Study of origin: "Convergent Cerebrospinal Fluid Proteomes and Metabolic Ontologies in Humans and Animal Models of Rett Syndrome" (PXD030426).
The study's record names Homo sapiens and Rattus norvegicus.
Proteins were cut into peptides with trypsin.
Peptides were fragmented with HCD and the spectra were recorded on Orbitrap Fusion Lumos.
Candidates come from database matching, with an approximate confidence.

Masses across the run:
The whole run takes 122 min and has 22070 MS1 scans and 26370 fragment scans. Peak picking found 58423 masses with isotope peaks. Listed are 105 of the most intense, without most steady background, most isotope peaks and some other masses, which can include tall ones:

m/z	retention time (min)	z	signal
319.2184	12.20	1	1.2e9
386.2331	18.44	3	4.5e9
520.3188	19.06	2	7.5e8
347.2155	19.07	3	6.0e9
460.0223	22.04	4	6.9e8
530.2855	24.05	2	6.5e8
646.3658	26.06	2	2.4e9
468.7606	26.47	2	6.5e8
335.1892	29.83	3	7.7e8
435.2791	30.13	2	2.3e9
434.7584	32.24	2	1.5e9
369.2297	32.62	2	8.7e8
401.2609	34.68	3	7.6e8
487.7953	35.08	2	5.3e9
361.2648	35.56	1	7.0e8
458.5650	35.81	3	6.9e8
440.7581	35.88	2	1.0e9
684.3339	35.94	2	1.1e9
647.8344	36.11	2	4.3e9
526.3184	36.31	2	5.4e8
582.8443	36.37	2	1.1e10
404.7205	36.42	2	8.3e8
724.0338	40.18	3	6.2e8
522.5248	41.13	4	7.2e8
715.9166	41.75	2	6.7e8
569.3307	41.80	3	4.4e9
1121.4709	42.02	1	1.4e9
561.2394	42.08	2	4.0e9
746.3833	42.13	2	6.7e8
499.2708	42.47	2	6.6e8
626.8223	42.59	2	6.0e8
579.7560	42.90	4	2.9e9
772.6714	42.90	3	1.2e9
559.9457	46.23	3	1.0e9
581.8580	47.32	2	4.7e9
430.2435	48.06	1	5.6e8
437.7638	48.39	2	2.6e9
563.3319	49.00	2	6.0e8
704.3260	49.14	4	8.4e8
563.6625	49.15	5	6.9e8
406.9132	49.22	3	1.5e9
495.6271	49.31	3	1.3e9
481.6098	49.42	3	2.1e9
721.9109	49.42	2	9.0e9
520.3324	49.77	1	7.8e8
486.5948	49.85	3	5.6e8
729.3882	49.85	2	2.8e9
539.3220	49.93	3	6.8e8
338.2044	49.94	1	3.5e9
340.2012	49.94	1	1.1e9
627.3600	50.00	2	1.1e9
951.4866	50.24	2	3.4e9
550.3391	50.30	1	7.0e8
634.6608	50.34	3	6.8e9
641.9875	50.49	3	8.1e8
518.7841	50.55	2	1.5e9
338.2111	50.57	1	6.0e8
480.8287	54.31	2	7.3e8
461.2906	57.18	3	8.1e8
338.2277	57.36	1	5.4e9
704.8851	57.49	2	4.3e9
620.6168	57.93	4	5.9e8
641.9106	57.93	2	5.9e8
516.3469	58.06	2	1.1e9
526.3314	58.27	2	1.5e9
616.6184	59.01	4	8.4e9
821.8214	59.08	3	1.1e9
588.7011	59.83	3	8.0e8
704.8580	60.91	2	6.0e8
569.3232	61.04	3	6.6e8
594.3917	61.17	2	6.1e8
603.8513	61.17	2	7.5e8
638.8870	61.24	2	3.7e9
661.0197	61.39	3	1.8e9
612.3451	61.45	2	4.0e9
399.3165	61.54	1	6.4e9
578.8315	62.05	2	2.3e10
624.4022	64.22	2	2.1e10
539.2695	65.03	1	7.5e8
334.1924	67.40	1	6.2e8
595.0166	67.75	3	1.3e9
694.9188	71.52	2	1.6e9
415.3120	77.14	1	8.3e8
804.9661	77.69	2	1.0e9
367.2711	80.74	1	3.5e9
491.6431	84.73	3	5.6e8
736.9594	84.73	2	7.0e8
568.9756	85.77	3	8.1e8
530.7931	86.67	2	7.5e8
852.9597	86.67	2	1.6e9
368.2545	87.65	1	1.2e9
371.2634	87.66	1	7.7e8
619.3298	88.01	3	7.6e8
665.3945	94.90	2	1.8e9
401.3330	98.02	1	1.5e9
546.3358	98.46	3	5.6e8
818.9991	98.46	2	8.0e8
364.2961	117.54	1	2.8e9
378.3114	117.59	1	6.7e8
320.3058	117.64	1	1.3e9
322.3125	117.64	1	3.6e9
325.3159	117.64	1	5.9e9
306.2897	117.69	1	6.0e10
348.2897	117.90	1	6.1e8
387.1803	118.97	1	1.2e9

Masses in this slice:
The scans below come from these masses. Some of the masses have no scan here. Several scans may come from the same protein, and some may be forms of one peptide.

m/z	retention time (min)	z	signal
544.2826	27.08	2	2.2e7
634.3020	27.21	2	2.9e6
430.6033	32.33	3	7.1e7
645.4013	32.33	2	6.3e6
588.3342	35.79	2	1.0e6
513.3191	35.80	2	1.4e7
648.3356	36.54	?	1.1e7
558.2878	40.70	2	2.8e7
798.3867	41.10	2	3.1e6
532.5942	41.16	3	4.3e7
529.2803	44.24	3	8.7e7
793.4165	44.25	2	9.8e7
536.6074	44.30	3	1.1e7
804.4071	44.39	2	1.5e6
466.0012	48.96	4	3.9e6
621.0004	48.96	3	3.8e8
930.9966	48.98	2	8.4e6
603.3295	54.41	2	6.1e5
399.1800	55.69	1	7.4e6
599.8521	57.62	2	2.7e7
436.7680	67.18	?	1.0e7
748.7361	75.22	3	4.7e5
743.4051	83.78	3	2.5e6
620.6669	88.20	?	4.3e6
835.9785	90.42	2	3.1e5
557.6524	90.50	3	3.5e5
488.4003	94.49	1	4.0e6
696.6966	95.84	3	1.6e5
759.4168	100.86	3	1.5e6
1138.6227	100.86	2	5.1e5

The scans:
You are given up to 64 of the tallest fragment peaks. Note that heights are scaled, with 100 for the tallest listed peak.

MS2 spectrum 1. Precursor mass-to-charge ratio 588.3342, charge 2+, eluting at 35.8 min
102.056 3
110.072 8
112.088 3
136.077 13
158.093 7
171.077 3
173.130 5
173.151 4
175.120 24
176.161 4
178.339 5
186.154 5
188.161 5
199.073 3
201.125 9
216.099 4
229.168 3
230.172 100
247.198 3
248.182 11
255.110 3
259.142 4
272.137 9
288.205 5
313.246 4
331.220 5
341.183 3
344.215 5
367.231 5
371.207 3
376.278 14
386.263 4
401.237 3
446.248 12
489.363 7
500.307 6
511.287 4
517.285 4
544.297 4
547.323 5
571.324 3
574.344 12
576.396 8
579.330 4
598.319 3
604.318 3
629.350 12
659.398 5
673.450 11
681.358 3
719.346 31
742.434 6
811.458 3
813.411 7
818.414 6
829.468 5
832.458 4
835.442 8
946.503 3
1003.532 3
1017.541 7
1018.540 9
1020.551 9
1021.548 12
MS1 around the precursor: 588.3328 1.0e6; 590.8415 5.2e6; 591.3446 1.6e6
Shortlist:
1. (+229.16)-NGVELSATR [0.99]
Marked peaks: 175.120: y_1 +R, 547.323: y_5, 832.458: y_8 +GVE, 344.215: b_1 +(+229.16)-N, 401.237: b_2 +G, 500.307: b_3 +V, 629.350: b_4 +E, 742.434: b_5 +L, 829.468: b_6 +S, 158.093: y_1-NH3, 259.142: y_2-NH3, 811.458: b_6-H2O, 579.330: precursor-H2O(2+), 102.056: E immonium, 112.088: R-NH3 immonium, 230.172: intact tag

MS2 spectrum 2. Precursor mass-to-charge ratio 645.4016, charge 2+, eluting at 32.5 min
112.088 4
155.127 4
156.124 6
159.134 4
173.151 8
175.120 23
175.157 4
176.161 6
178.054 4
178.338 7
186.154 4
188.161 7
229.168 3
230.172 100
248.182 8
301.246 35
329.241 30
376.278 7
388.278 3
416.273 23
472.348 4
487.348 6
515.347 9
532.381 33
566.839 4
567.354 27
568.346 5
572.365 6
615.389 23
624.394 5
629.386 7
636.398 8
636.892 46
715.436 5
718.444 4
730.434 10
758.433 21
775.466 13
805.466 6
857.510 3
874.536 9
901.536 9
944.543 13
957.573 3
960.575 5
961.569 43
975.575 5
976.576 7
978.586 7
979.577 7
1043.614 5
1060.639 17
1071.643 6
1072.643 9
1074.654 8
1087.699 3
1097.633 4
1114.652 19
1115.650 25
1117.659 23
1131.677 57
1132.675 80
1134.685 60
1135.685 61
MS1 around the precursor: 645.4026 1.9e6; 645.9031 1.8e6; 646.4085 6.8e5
Shortlist:
1. (+229.16)-VSVGGEK(+229.16)R [0.99]
Marked peaks: 175.120: y_1 +R, 532.381: y_2 +K(+229.16), 718.444: y_4 +GE, 775.466: y_5 +G, 874.536: y_6 +V, 961.569: y_7 +S, 329.241: b_1 +(+229.16)-V, 416.273: b_2 +S, 515.347: b_3 +V, 572.365: b_4 +G, 629.386: b_5 +G, 758.433: b_6 +E, 857.510: y_6-NH3, 944.543: y_7-NH3, 301.246: a_1, 388.278: a_2, 487.348: a_3, 730.434: a_6, 636.398: precursor-H2O(2+), 636.892: precursor-NH3(2+), 112.088: R-NH3 immonium, 230.172: intact tag

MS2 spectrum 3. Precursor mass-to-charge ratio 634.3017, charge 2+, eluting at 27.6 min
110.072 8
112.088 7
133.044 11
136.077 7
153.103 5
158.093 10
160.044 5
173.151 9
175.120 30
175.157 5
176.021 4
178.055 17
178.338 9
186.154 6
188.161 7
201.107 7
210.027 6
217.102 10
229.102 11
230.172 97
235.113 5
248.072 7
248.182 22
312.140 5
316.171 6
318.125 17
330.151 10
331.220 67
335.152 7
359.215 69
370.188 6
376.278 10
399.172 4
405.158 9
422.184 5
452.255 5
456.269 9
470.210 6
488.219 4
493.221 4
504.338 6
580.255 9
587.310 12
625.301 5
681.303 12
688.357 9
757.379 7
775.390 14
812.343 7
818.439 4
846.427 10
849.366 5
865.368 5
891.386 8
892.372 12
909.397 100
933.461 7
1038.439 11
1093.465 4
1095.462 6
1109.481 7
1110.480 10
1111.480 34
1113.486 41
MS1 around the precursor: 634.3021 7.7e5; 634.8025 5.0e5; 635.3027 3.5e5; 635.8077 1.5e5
Shortlist:
1. (+229.16)-EPMTSASC(+57.02)R [0.99]
Marked peaks: 175.120: y_1 +R, 335.152: y_2 +C(+57.02), 422.184: y_3 +S, 493.221: y_4 +A, 580.255: y_5 +S, 681.303: y_6 +T, 812.343: y_7 +M, 909.397: y_8 +P, 359.215: b_1 +(+229.16)-E, 456.269: b_2 +P, 587.310: b_3 +M, 688.357: b_4 +T, 775.390: b_5 +S, 846.427: b_6 +A, 933.461: b_7 +S, 158.093: y_1-NH3, 318.125: y_2-NH3, 405.158: y_3-NH3, 891.386: y_8-H2O, 892.372: y_8-NH3, 757.379: b_5-H2O, 331.220: a_1, 625.301: precursor-H2O(2+), 201.107: int PM-CO, 229.102: int PM, 248.072: int SC(+57.02), 312.140: int PMT-H2O, 330.151: int PMT, 488.219: int PMTSA, 112.088: R-NH3 immonium, 133.044: C(cam) immonium, 230.172: intact tag

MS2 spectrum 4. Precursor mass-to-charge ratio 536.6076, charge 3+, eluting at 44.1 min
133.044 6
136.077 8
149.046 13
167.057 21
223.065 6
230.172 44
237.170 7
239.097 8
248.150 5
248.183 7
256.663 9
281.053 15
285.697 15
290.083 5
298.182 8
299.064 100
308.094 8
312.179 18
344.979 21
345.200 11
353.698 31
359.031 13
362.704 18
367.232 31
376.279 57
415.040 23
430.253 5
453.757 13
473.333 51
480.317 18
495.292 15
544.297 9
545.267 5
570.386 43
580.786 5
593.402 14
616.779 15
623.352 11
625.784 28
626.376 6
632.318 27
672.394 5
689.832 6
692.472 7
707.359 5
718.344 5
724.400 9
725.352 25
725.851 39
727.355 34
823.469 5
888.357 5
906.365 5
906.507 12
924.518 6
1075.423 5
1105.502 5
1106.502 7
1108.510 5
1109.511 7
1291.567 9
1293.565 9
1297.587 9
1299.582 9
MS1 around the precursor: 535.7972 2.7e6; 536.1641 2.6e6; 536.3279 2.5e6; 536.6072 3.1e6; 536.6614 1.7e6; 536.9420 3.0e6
Shortlist: not identified

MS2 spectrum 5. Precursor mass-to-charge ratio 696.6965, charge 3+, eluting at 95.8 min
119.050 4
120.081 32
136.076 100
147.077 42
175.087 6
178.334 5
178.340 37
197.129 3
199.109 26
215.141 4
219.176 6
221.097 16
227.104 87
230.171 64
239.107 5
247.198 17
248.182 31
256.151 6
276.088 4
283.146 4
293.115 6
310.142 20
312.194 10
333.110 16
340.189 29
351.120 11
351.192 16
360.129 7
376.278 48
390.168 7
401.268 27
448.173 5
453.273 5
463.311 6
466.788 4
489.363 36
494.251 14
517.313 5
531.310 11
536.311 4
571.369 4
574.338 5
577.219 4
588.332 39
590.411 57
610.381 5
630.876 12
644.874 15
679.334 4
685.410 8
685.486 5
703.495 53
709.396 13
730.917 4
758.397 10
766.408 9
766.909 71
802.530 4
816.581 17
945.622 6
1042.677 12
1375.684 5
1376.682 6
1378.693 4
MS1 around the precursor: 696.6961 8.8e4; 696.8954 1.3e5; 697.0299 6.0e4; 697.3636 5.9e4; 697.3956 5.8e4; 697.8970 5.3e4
Shortlist:
1. (+229.16)-VK(+229.16)DMENLEDVFYQ [0.99]
Marked peaks: 147.077: y_1 +Q, 310.142: y_2 +Y, 401.268: b_3(2+) +(+229.16)-VK(+229.16)D, 466.788: b_4(2+) +M, 531.310: b_5(2+) +E, 588.332: b_6(2+) +N, 644.874: b_7(2+) +L, 709.396: b_8(2+) +E, 766.909: b_9(2+) +D, 293.115: y_2-NH3, 758.397: b_9-NH3(2+), 120.081: F immonium, 136.076: Y immonium, 230.171: intact tag

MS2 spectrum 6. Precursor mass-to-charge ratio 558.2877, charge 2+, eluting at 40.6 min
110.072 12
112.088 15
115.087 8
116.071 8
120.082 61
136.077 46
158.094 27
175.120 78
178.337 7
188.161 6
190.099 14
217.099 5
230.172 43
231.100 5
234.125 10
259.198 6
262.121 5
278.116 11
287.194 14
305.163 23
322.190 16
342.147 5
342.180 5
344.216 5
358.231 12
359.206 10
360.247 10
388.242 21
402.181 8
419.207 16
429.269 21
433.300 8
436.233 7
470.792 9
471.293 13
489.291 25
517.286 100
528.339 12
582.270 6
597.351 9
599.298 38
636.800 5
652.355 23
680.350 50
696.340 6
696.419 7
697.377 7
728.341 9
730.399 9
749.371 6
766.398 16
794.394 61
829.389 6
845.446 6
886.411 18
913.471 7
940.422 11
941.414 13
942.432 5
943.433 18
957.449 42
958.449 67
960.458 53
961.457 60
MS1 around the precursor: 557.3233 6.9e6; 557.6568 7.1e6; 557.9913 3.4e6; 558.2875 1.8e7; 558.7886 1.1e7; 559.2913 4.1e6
Shortlist:
1. (+229.16)-GTEYNFR [0.99]
Marked peaks: 175.120: y_1 +R, 322.190: y_2 +F, 436.233: y_3 +N, 599.298: y_4 +Y, 728.341: y_5 +E, 829.389: y_6 +T, 287.194: b_1 +(+229.16)-G, 388.242: b_2 +T, 517.286: b_3 +E, 680.350: b_4 +Y, 794.394: b_5 +N, 158.094: y_1-NH3, 305.163: y_2-NH3, 419.207: y_3-NH3, 582.270: y_4-NH3, 259.198: a_1, 360.247: a_2, 489.291: a_3, 652.355: a_4, 766.398: a_5, 231.100: int TE, 234.125: int NF-CO, 262.121: int NF, 278.116: int YN, 112.088: R-NH3 immonium, 120.082: F immonium, 136.077: Y immonium, 230.172: intact tag

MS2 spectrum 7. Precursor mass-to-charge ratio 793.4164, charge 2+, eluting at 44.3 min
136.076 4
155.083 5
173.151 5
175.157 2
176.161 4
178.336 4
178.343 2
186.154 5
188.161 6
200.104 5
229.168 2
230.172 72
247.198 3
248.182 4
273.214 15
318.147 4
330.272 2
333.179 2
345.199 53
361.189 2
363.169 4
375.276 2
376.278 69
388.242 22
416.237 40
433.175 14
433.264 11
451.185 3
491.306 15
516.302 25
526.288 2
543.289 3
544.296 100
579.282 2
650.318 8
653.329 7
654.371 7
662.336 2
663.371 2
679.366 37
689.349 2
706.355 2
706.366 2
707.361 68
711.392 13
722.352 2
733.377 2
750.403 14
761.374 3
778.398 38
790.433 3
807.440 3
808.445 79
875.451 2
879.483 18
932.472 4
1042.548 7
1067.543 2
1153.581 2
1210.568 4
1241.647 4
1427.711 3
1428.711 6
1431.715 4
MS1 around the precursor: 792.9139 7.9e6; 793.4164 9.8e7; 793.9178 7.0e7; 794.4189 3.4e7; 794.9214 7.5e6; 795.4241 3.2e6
Shortlist:
1. (+229.16)-DAQYAPGYDK(+229.16) [0.99]
Marked peaks: 376.278: y_1 +K(+229.16), 491.306: y_2 +D, 654.371: y_3 +Y, 711.392: y_4 +G, 808.445: y_5 +P, 879.483: y_6 +A, 1042.548: y_7 +Y, 1241.647: y_9 +AQ, 345.199: b_1 +(+229.16)-D, 416.237: b_2 +A, 544.296: b_3 +Q, 707.361: b_4 +Y, 778.398: b_5 +A, 875.451: b_6 +P, 932.472: b_7 +G, 1210.568: b_9 +YD, 790.433: y_5-H2O, 1153.581: y_8-NH3, 526.288: b_3-H2O, 689.349: b_4-H2O, 761.374: b_5-NH3, 388.242: a_2, 516.302: a_3, 679.366: a_4, 750.403: a_5, 155.083: int PG, 200.104: int AQ, 318.147: int PGY, 363.169: int AQY, 433.175: int PGYD, 136.076: Y immonium, 230.172: intact tag

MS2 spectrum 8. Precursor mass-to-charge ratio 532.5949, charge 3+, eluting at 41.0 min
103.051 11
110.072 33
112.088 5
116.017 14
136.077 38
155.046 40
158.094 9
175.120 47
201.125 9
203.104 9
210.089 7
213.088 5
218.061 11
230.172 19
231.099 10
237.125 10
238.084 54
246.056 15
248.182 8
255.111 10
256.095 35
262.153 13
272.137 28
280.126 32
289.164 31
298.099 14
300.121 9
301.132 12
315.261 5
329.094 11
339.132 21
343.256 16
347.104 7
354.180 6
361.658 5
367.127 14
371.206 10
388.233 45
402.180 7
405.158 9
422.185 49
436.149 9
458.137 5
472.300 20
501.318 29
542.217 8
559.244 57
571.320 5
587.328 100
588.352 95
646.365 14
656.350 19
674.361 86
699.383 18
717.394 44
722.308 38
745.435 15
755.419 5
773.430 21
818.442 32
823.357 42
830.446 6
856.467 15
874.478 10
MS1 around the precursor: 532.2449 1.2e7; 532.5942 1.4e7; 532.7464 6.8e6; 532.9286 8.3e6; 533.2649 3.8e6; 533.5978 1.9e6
Shortlist:
1. (+229.16)-LEDSVTYHC(+57.02)SR [0.99]
Marked peaks: 175.120: y_1 +R, 262.153: y_2 +S, 422.185: y_3 +C(+57.02), 559.244: y_4 +H, 280.126: y_4(2+), 722.308: y_5 +Y, 361.658: y_5(2+), 823.357: y_6 +T, 343.256: b_1 +(+229.16)-L, 472.300: b_2 +E, 587.328: b_3 +D, 674.361: b_4 +S, 773.430: b_5 +V, 874.478: b_6 +T, 158.094: y_1-NH3, 405.158: y_3-NH3, 542.217: y_4-NH3, 656.350: b_4-H2O, 755.419: b_5-H2O, 856.467: b_6-H2O, 315.261: a_1, 646.365: a_4, 745.435: a_5, 201.125: int VT, 298.099: int HC(+57.02), 301.132: int YH, 402.180: int TYH, 110.072: H immonium, 112.088: R-NH3 immonium, 136.077: Y immonium, 230.172: intact tag

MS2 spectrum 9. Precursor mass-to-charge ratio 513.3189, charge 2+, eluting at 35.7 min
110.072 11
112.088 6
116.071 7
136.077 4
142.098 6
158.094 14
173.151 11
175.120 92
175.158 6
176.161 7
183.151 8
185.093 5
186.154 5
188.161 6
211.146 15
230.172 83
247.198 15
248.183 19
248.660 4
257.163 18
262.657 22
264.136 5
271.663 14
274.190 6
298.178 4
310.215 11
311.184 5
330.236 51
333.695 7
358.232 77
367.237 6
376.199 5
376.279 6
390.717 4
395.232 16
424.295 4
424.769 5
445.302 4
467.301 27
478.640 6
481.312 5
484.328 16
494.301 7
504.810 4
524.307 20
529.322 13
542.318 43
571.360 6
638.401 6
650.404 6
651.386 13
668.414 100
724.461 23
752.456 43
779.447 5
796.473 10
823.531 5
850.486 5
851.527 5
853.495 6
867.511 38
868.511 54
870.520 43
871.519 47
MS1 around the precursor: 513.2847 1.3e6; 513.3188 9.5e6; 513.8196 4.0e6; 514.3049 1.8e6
Shortlist:
1. (+229.16)-QPSPLVR [0.99]
Marked peaks: 175.120: y_1 +R, 274.190: y_2 +V, 484.328: y_4 +PL, 571.360: y_5 +S, 668.414: y_6 +P, 358.232: b_1 +(+229.16)-Q, 542.318: b_3 +PS, 752.456: b_5 +PL, 851.527: b_6 +V, 158.094: y_1-NH3, 257.163: y_2-NH3, 467.301: y_4-NH3, 650.404: y_6-H2O, 651.386: y_6-NH3, 524.307: b_3-H2O, 330.236: a_1, 724.461: a_5, 823.531: a_6, 504.810: precursor-NH3(2+), 183.151: int PL-CO, 185.093: int PS, 211.146: int PL, 298.178: int SPL, 310.215: int PLV, 395.232: int PSPL, 494.301: int PSPLV, 112.088: R-NH3 immonium, 230.172: intact tag

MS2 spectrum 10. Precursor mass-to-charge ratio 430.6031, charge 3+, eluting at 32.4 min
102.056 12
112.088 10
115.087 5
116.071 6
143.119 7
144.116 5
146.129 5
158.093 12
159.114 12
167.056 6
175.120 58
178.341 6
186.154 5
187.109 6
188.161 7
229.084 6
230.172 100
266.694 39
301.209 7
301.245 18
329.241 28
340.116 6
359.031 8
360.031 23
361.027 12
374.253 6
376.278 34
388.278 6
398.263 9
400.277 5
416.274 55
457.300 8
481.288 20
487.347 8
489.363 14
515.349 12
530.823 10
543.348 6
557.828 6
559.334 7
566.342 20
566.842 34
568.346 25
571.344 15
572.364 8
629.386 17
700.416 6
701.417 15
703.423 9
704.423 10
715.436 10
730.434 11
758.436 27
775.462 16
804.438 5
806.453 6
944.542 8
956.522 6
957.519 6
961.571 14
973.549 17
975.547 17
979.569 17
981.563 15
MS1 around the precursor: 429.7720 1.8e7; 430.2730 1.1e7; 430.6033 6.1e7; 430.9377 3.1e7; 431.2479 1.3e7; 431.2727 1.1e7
The same neutral mass as scan 2, at another charge and at about the same time. Recurring here: that scan's b_1, b_2, b_4, b_5, b_6, y_1, y_5 and y_7.
Shortlist:
1. (+229.16)-VSVGGEK(+229.16)R [0.99]
Marked peaks: 175.120: y_1 +R, 266.694: y_2(2+) +K(+229.16), 775.462: y_5 +GGE, 961.571: y_7 +SV, 481.288: y_7(2+), 329.241: b_1 +(+229.16)-V, 416.274: b_2 +S, 572.364: b_4 +VG, 629.386: b_5 +G, 758.436: b_6 +E, 158.093: y_1-NH3, 701.417: y_4-NH3, 944.542: y_7-NH3, 398.263: b_2-H2O, 301.245: a_1, 388.278: a_2, 487.347: a_3, 730.434: a_6, 102.056: E immonium, 112.088: R-NH3 immonium, 230.172: intact tag

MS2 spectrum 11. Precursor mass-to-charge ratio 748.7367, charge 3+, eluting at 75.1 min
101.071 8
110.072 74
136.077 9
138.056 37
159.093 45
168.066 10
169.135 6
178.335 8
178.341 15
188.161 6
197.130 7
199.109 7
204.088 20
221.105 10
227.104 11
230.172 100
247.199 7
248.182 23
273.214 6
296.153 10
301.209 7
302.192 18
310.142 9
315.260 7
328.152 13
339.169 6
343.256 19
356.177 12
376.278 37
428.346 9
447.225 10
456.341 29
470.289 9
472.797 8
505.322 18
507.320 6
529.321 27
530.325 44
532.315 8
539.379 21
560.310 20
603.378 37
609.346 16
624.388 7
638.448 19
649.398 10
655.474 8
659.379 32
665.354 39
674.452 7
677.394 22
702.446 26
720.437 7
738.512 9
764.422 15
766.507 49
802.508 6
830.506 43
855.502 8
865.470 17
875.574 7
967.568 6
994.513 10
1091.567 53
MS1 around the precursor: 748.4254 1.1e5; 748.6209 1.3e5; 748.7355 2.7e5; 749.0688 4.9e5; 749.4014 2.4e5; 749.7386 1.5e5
Shortlist:
1. (+229.16)-LIM(+15.99)VQHWPETVC(+57.02)EK(+229.16) [0.99]
Marked peaks: 376.278: y_1 +K(+229.16), 505.322: y_2 +E, 665.354: y_3 +C(+57.02), 764.422: y_4 +V, 865.470: y_5 +T, 994.513: y_6 +E, 1091.567: y_7 +P, 343.256: b_1 +(+229.16)-L, 456.341: b_2 +I, 603.378: b_3 +M(+15.99), 702.446: b_4 +V, 830.506: b_5 +Q, 967.568: b_6 +H, 539.379: b_3-CH4SO, 638.448: b_4-CH4SO, 766.507: b_5-CH4SO, 315.260: a_1, 428.346: a_2, 674.452: a_4, 802.508: a_5, 199.109: int PE-CO, 227.104: int PE, 310.142: int PET-H2O, 328.152: int PET, 101.071: Q immonium, 110.072: H immonium, 159.093: W immonium, 230.172: intact tag

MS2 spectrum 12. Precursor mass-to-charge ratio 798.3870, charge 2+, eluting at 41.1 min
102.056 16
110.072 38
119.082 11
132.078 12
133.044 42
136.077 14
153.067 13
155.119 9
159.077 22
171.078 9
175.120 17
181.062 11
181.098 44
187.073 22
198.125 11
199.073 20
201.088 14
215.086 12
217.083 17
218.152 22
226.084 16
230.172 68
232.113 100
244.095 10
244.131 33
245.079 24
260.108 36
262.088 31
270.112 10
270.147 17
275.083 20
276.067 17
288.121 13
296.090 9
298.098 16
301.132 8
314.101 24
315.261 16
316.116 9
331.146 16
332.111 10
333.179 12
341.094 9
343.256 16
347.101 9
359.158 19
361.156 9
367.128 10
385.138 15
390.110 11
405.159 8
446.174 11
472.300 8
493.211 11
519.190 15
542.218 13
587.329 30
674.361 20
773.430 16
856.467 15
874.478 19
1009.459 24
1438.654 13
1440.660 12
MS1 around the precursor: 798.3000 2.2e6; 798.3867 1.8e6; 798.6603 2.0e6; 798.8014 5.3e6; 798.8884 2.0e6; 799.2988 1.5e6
The same neutral mass as scan 8, at another charge and at about the same time. Recurring here: that scan's b_1, b_2, b_3, b_4, b_5, b_6 and y_1.
Shortlist:
1. (+229.16)-LEDSVTYHC(+57.02)SR [0.99]
Marked peaks: 175.120: y_1 +R, 1009.459: y_8, 343.256: b_1 +(+229.16)-L, 472.300: b_2 +E, 587.329: b_3 +D, 674.361: b_4 +S, 773.430: b_5 +V, 874.478: b_6 +T, 405.159: y_3-NH3, 542.218: y_4-NH3, 856.467: b_6-H2O, 315.261: a_1, 314.101: int EDS-H2O, 332.111: int EDS, 102.056: E immonium, 110.072: H immonium, 133.044: C(cam) immonium, 136.077: Y immonium, 230.172: intact tag

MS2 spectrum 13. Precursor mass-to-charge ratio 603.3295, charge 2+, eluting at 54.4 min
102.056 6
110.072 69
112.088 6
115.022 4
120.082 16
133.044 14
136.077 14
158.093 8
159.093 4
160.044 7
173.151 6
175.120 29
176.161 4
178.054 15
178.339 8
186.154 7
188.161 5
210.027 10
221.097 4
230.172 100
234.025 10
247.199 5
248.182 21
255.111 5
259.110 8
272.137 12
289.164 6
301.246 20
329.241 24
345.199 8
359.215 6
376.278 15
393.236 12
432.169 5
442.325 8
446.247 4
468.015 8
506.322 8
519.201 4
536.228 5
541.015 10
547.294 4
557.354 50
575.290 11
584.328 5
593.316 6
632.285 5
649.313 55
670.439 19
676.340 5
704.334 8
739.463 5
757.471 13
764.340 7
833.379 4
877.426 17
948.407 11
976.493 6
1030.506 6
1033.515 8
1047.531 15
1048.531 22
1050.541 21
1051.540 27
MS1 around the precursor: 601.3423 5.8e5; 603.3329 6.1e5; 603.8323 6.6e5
Shortlist:
1. (+229.16)-VLDLSC(+57.02)NR [0.99]
Marked peaks: 175.120: y_1 +R, 289.164: y_2 +N, 536.228: y_4 +SC(+57.02), 649.313: y_5 +L, 764.340: y_6 +D, 877.426: y_7 +L, 329.241: b_1 +(+229.16)-V, 442.325: b_2 +L, 557.354: b_3 +D, 670.439: b_4 +L, 757.471: b_5 +S, 158.093: y_1-NH3, 272.137: y_2-NH3, 432.169: y_3-NH3, 519.201: y_4-NH3, 632.285: y_5-NH3, 739.463: b_5-H2O, 301.246: a_1, 112.088: R-NH3 immonium, 133.044: C(cam) immonium, 230.172: intact tag

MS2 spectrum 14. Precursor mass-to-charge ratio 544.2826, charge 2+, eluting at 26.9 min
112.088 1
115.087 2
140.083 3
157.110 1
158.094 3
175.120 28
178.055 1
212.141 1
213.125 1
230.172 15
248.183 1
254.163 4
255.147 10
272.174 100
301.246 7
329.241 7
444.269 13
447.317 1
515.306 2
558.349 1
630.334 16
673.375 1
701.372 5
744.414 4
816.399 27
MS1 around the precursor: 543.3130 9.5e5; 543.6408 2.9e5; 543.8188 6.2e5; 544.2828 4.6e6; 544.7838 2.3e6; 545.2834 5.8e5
Shortlist:
1. (+229.16)-VDADADPR [0.99]
Marked peaks: 175.120: y_1 +R, 272.174: y_2 +P, 329.241: b_1 +(+229.16)-V, 444.269: b_2 +D, 515.306: b_3 +A, 630.334: b_4 +D, 701.372: b_5 +A, 816.399: b_6 +D, 157.110: y_1-H2O, 158.094: y_1-NH3, 254.163: y_2-H2O, 255.147: y_2-NH3, 301.246: a_1, 673.375: a_5, 112.088: R-NH3 immonium, 230.172: intact tag

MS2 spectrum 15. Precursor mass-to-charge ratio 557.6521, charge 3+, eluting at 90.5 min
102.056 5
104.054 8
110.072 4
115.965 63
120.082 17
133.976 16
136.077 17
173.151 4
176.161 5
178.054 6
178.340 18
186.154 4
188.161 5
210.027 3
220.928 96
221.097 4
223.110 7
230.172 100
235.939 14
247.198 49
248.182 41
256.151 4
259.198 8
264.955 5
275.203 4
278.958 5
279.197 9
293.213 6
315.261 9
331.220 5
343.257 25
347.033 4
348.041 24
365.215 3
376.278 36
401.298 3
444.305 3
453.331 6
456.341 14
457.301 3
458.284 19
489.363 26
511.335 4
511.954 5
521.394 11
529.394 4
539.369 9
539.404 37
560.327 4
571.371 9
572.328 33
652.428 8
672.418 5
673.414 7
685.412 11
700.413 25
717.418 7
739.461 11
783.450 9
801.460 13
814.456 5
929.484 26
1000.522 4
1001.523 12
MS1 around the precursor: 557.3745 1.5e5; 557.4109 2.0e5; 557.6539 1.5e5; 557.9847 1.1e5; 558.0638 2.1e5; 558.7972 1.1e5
Shortlist:
1. (+229.16)-IDLETMSYIK(+229.16) [0.99]
Marked peaks: 376.278: y_1 +K(+229.16), 489.363: y_2 +I, 652.428: y_3 +Y, 739.461: y_4 +S, 343.257: b_1 +(+229.16)-I, 458.284: b_2 +D, 571.371: b_3 +L, 700.413: b_4 +E, 801.460: b_5 +T, 783.450: b_5-H2O, 1001.523: b_7-H2O, 315.261: a_1, 672.418: a_4, 102.056: E immonium, 104.054: M immonium, 136.077: Y immonium, 230.172: intact tag

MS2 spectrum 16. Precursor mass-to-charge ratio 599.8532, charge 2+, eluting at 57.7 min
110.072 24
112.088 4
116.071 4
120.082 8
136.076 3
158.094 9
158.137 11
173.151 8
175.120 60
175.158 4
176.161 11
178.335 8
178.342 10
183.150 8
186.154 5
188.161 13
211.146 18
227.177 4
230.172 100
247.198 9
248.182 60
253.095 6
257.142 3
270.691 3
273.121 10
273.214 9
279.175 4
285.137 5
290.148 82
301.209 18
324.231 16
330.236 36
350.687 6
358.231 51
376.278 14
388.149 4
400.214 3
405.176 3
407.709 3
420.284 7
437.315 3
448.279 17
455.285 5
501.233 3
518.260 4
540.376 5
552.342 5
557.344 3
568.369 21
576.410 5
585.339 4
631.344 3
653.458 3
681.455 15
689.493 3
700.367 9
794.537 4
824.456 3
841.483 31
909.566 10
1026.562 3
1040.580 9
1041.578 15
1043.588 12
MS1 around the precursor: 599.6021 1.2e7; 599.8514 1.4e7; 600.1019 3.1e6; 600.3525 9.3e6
Shortlist:
1. (+229.16)-QPLLLDDR [0.99]
Marked peaks: 175.120: y_1 +R, 290.148: y_2 +D, 405.176: y_3 +D, 518.260: y_4 +L, 631.344: y_5 +L, 841.483: y_7 +PL, 358.231: b_1 +(+229.16)-Q, 455.285: b_2 +P, 568.369: b_3 +L, 681.455: b_4 +L, 794.537: b_5 +L, 909.566: b_6 +D, 158.094: y_1-NH3, 273.121: y_2-NH3, 388.149: y_3-NH3, 501.233: y_4-NH3, 824.456: y_7-NH3, 330.236: a_1, 540.376: a_3, 653.458: a_4, 183.150: int PL-CO, 211.146: int PL, 227.177: int LL, 324.231: int PLL, 437.315: int PLLL, 552.342: int PLLLD, 112.088: R-NH3 immonium, 230.172: intact tag

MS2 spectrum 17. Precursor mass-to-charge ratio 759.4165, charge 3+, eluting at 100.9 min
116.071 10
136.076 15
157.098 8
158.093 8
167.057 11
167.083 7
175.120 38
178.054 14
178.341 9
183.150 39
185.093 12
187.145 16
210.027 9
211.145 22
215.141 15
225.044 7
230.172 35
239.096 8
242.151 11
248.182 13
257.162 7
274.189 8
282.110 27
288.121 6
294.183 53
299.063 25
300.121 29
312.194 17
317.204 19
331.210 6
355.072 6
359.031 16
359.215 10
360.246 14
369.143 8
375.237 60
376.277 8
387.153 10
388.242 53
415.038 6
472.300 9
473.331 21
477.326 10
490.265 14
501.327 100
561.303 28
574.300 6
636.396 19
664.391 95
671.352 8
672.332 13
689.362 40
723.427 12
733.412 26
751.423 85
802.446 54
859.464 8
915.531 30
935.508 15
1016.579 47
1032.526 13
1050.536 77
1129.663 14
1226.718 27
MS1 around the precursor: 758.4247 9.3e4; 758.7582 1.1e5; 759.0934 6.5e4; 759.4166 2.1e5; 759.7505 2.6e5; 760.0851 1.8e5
Shortlist:
1. (+229.16)-SALYSPSDPLTLLQADTVR [0.99]
Marked peaks: 175.120: y_1 +R, 274.189: y_2 +V, 375.237: y_3 +T, 490.265: y_4 +D, 561.303: y_5 +A, 689.362: y_6 +Q, 802.446: y_7 +L, 915.531: y_8 +L, 1016.579: y_9 +T, 1129.663: y_10 +L, 1226.718: y_11 +P, 317.204: b_1 +(+229.16)-S, 388.242: b_2 +A, 501.327: b_3 +L, 664.391: b_4 +Y, 751.423: b_5 +S, 935.508: b_7 +PS, 1050.536: b_8 +D, 158.093: y_1-NH3, 257.162: y_2-NH3, 671.352: y_6-H2O, 672.332: y_6-NH3, 733.412: b_5-H2O, 1032.526: b_8-H2O, 360.246: a_2, 473.331: a_3, 636.396: a_4, 723.427: a_5, 157.098: int SP-CO, 167.083: int SP-H2O, 183.150: int PL-CO, 185.093: int SP, 187.145: int LT-CO, 211.145: int PL, 215.141: int LT, 242.151: int LQ, 282.110: int PSD-H2O, 288.121: int ADT, 294.183: int PLT-H2O, 300.121: int PSD, 312.194: int PLT, 387.153: int SPSD, 136.076: Y immonium, 230.172: intact tag

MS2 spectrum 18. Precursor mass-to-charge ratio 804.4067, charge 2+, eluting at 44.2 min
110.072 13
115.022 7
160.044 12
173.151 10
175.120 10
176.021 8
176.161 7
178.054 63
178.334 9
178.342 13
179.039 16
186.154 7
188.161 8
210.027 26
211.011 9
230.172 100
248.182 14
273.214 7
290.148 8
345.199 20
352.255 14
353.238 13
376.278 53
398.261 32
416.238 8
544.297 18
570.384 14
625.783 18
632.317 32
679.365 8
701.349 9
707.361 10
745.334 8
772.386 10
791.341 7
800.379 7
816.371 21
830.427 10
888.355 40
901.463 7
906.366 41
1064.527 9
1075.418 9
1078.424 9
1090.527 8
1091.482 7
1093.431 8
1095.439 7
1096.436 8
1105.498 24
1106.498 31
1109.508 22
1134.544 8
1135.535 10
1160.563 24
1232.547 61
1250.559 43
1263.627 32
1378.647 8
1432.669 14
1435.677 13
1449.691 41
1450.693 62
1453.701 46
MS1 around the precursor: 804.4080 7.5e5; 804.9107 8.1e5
Compared with scan 7, this peptide measures about 21.98 Da heavier. The peaks in common include that scan's b_1, b_2, b_3, b_4 and y_1. Shifted by that mass: that scan's b_9 to 1232.547, y_5 to 830.427, y_6 to 901.463, y_7 to 1064.527, y_9 to 1263.627.
Shortlist:
1. (+229.16)-DAQYAPGYDK(+229.16) plus a sodium ion in place of a proton (+21.982 Da), site not determined [0.90]
Marked peaks: 376.278: y_1 +K(+229.16), 830.427: y_5, 901.463: y_6 +A, 1064.527: y_7 +Y, 1263.627: y_9 +AQ, 632.317: y_9(2+), 345.199: b_1 +(+229.16)-D, 416.238: b_2 +A, 544.297: b_3 +Q, 707.361: b_4 +Y, 1232.547: b_9, 679.365: a_4, 230.172: intact tag

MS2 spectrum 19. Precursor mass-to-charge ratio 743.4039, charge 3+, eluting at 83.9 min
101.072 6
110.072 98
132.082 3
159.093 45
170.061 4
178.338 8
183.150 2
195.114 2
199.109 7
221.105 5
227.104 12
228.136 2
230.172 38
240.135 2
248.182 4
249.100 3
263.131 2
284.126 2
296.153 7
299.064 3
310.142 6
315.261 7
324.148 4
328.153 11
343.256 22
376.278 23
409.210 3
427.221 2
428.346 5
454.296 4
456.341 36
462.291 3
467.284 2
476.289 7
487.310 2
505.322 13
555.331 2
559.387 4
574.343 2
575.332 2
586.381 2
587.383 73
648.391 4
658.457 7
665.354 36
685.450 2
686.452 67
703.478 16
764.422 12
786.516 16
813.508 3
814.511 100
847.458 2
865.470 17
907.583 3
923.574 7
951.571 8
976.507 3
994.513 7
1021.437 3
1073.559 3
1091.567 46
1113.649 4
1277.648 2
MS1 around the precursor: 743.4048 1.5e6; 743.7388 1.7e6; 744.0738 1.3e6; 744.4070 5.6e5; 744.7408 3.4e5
Relative to scan 11, this peptide measures about 16.00 Da lighter. The peaks in common include scan 11's b_2, y_1, y_2, y_3, y_4, y_5, y_6 and y_7. Shifted by that mass: scan 11's b_3 to 587.383, b_4 to 686.452, b_5 to 814.511, b_6 to 951.571.
Shortlist:
1. (+229.16)-LIMVQHWPETVC(+57.02)EK(+229.16) [0.99]
Marked peaks: 376.278: y_1 +K(+229.16), 505.322: y_2 +E, 665.354: y_3 +C(+57.02), 764.422: y_4 +V, 865.470: y_5 +T, 994.513: y_6 +E, 1091.567: y_7 +P, 1277.648: y_8 +W, 343.256: b_1 +(+229.16)-L, 456.341: b_2 +I, 587.383: b_3 +M, 686.452: b_4 +V, 814.511: b_5 +Q, 951.571: b_6 +H, 476.289: b_6(2+), 487.310: y_2-H2O, 847.458: y_5-H2O, 976.507: y_6-H2O, 1073.559: y_7-H2O, 467.284: b_6-H2O(2+), 315.261: a_1, 428.346: a_2, 559.387: a_3, 658.457: a_4, 786.516: a_5, 923.574: a_6, 199.109: int PE-CO, 227.104: int PE, 228.136: int VQ, 296.153: int HW-CO, 310.142: int PET-H2O, 324.148: int HW, 328.153: int PET, 427.221: int PETV, 101.072: Q immonium, 110.072: H immonium, 159.093: W immonium, 230.172: intact tag

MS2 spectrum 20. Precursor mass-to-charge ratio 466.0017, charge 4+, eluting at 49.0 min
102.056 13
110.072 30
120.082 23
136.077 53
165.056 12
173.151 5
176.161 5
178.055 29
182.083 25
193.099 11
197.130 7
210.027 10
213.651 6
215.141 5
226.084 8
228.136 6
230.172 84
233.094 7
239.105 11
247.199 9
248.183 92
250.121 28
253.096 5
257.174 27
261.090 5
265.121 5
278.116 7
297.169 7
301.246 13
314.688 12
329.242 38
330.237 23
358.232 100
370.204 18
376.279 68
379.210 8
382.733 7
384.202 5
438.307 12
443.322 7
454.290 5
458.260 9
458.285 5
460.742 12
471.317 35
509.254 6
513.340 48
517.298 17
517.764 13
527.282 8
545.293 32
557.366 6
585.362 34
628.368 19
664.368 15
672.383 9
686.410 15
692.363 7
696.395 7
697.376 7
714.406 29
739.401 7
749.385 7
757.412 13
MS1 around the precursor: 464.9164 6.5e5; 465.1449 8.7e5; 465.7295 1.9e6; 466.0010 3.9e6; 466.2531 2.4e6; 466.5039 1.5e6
Shortlist:
1. (+229.16)-QLNEINYEDHK(+229.16) [0.99]
Marked peaks: 376.279: y_1 +K(+229.16), 513.340: y_2 +H, 257.174: y_2(2+), 628.368: y_3 +D, 314.688: y_3(2+), 757.412: y_4 +E, 379.210: y_4(2+), 460.742: y_5(2+) +Y, 517.764: y_6(2+) +N, 358.232: b_1 +(+229.16)-Q, 471.317: b_2 +L, 585.362: b_3 +N, 714.406: b_4 +E, 739.401: y_4-H2O, 370.204: y_4-H2O(2+), 509.254: y_6-NH3(2+), 454.290: b_2-NH3, 696.395: b_4-H2O, 697.376: b_4-NH3, 330.237: a_1, 443.322: a_2, 557.366: a_3, 686.410: a_4, 228.136: int LN, 250.121: int NY-CO, 253.096: int DH, 278.116: int NY, 102.056: E immonium, 110.072: H immonium, 136.077: Y immonium, 230.172: intact tag

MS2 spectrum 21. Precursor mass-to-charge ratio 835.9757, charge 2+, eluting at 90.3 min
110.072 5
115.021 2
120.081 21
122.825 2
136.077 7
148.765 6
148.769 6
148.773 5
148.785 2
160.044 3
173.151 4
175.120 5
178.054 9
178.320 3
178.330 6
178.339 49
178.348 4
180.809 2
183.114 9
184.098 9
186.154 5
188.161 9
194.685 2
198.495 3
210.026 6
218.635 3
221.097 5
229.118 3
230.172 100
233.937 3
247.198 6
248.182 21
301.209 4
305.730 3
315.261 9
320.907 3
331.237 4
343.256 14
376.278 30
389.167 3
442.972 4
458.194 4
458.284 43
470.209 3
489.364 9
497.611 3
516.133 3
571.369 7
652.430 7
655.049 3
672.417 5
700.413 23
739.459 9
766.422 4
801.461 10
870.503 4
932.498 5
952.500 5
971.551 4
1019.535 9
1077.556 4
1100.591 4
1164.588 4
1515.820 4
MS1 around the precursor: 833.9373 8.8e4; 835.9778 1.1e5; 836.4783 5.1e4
Same neutral mass as scan 15, at another charge and at about the same time. The peaks in common include scan 15's b_2, b_3, b_4, b_5, y_1, y_2, y_3 and y_4.
Shortlist:
1. (+229.16)-IDLETMSYIK(+229.16) [0.99]
Marked peaks: 376.278: y_1 +K(+229.16), 489.364: y_2 +I, 652.430: y_3 +Y, 739.459: y_4 +S, 870.503: y_5 +M, 971.551: y_6 +T, 1100.591: y_7 +E, 343.256: b_1 +(+229.16)-I, 458.284: b_2 +D, 571.369: b_3 +L, 700.413: b_4 +E, 801.461: b_5 +T, 932.498: b_6 +M, 1019.535: b_7 +S, 1164.588: b_8-H2O, 315.261: a_1, 672.417: a_4, 136.077: Y immonium, 230.172: intact tag

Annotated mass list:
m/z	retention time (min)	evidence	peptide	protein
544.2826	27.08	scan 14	(+229.16)-VDADADPR	CD14
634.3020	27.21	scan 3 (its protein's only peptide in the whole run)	(+229.16)-EPMTSASC(+57.02)R	SLURP1 (rests on one peptide)
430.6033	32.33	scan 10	(+229.16)-VSVGGEK(+229.16)R	CFB
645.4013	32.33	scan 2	(+229.16)-VSVGGEK(+229.16)R	CFB
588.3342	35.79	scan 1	(+229.16)-NGVELSATR	NPTN
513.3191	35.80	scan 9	(+229.16)-QPSPLVR	NEO1
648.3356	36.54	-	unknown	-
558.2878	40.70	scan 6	(+229.16)-GTEYNFR	NEO1
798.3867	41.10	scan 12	(+229.16)-LEDSVTYHC(+57.02)SR	CFB
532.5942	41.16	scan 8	(+229.16)-LEDSVTYHC(+57.02)SR	CFB
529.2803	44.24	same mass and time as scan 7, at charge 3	(+229.16)-DAQYAPGYDK(+229.16)	CFB
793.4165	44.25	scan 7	(+229.16)-DAQYAPGYDK(+229.16)	CFB
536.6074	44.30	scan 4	unknown	-
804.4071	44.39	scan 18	(+229.16)-DAQYAPGYDK(+229.16) + a sodium ion in place of a proton (+21.982 Da) (site open)	CFB
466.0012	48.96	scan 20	(+229.16)-QLNEINYEDHK(+229.16)	CFB
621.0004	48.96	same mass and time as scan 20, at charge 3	(+229.16)-QLNEINYEDHK(+229.16)	CFB
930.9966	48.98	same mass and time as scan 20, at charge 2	(+229.16)-QLNEINYEDHK(+229.16)	CFB
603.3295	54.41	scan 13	(+229.16)-VLDLSC(+57.02)NR	CD14
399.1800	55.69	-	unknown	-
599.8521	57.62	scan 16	(+229.16)-QPLLLDDR	NEO1
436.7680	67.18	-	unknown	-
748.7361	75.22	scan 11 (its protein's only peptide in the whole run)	(+229.16)-LIM(+15.99)VQHWPETVC(+57.02)EK(+229.16)	RNASET2 (rests on one peptide)
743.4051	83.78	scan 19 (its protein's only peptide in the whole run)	(+229.16)-LIMVQHWPETVC(+57.02)EK(+229.16)	RNASET2 (rests on one peptide)
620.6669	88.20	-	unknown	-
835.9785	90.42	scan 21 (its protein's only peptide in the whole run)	(+229.16)-IDLETMSYIK(+229.16)	FSTL5 (rests on one peptide)
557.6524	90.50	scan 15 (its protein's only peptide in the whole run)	(+229.16)-IDLETMSYIK(+229.16)	FSTL5 (rests on one peptide)
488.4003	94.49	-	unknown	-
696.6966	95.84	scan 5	(+229.16)-VK(+229.16)DMENLEDVFYQ	CFB
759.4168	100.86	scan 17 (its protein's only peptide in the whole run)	(+229.16)-SALYSPSDPLTLLQADTVR	QSOX1 (rests on one peptide)
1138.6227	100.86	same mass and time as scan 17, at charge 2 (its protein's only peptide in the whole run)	(+229.16)-SALYSPSDPLTLLQADTVR	QSOX1 (rests on one peptide)

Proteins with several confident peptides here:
- Scans 2, 5, 7, 8, 10, 12, 18 and 20: 5 peptides of Complement factor B (CFB, P00751, Homo sapiens). These scans cover residues 183-193, 338-348, 455-467, 539-546 and 659-668 of its 764 residues.
- Scans 6, 9 and 16: 3 peptides of Neogenin (NEO1, Q92859, Homo sapiens). These scans cover residues 190-197, 254-260 and 702-708 of its 1461 residues.
- Scans 13 and 14: 2 peptides of Monocyte differentiation antigen CD14 (CD14, P08571, Homo sapiens). These scans cover residues 73-80 and 301-308 of its 375 residues.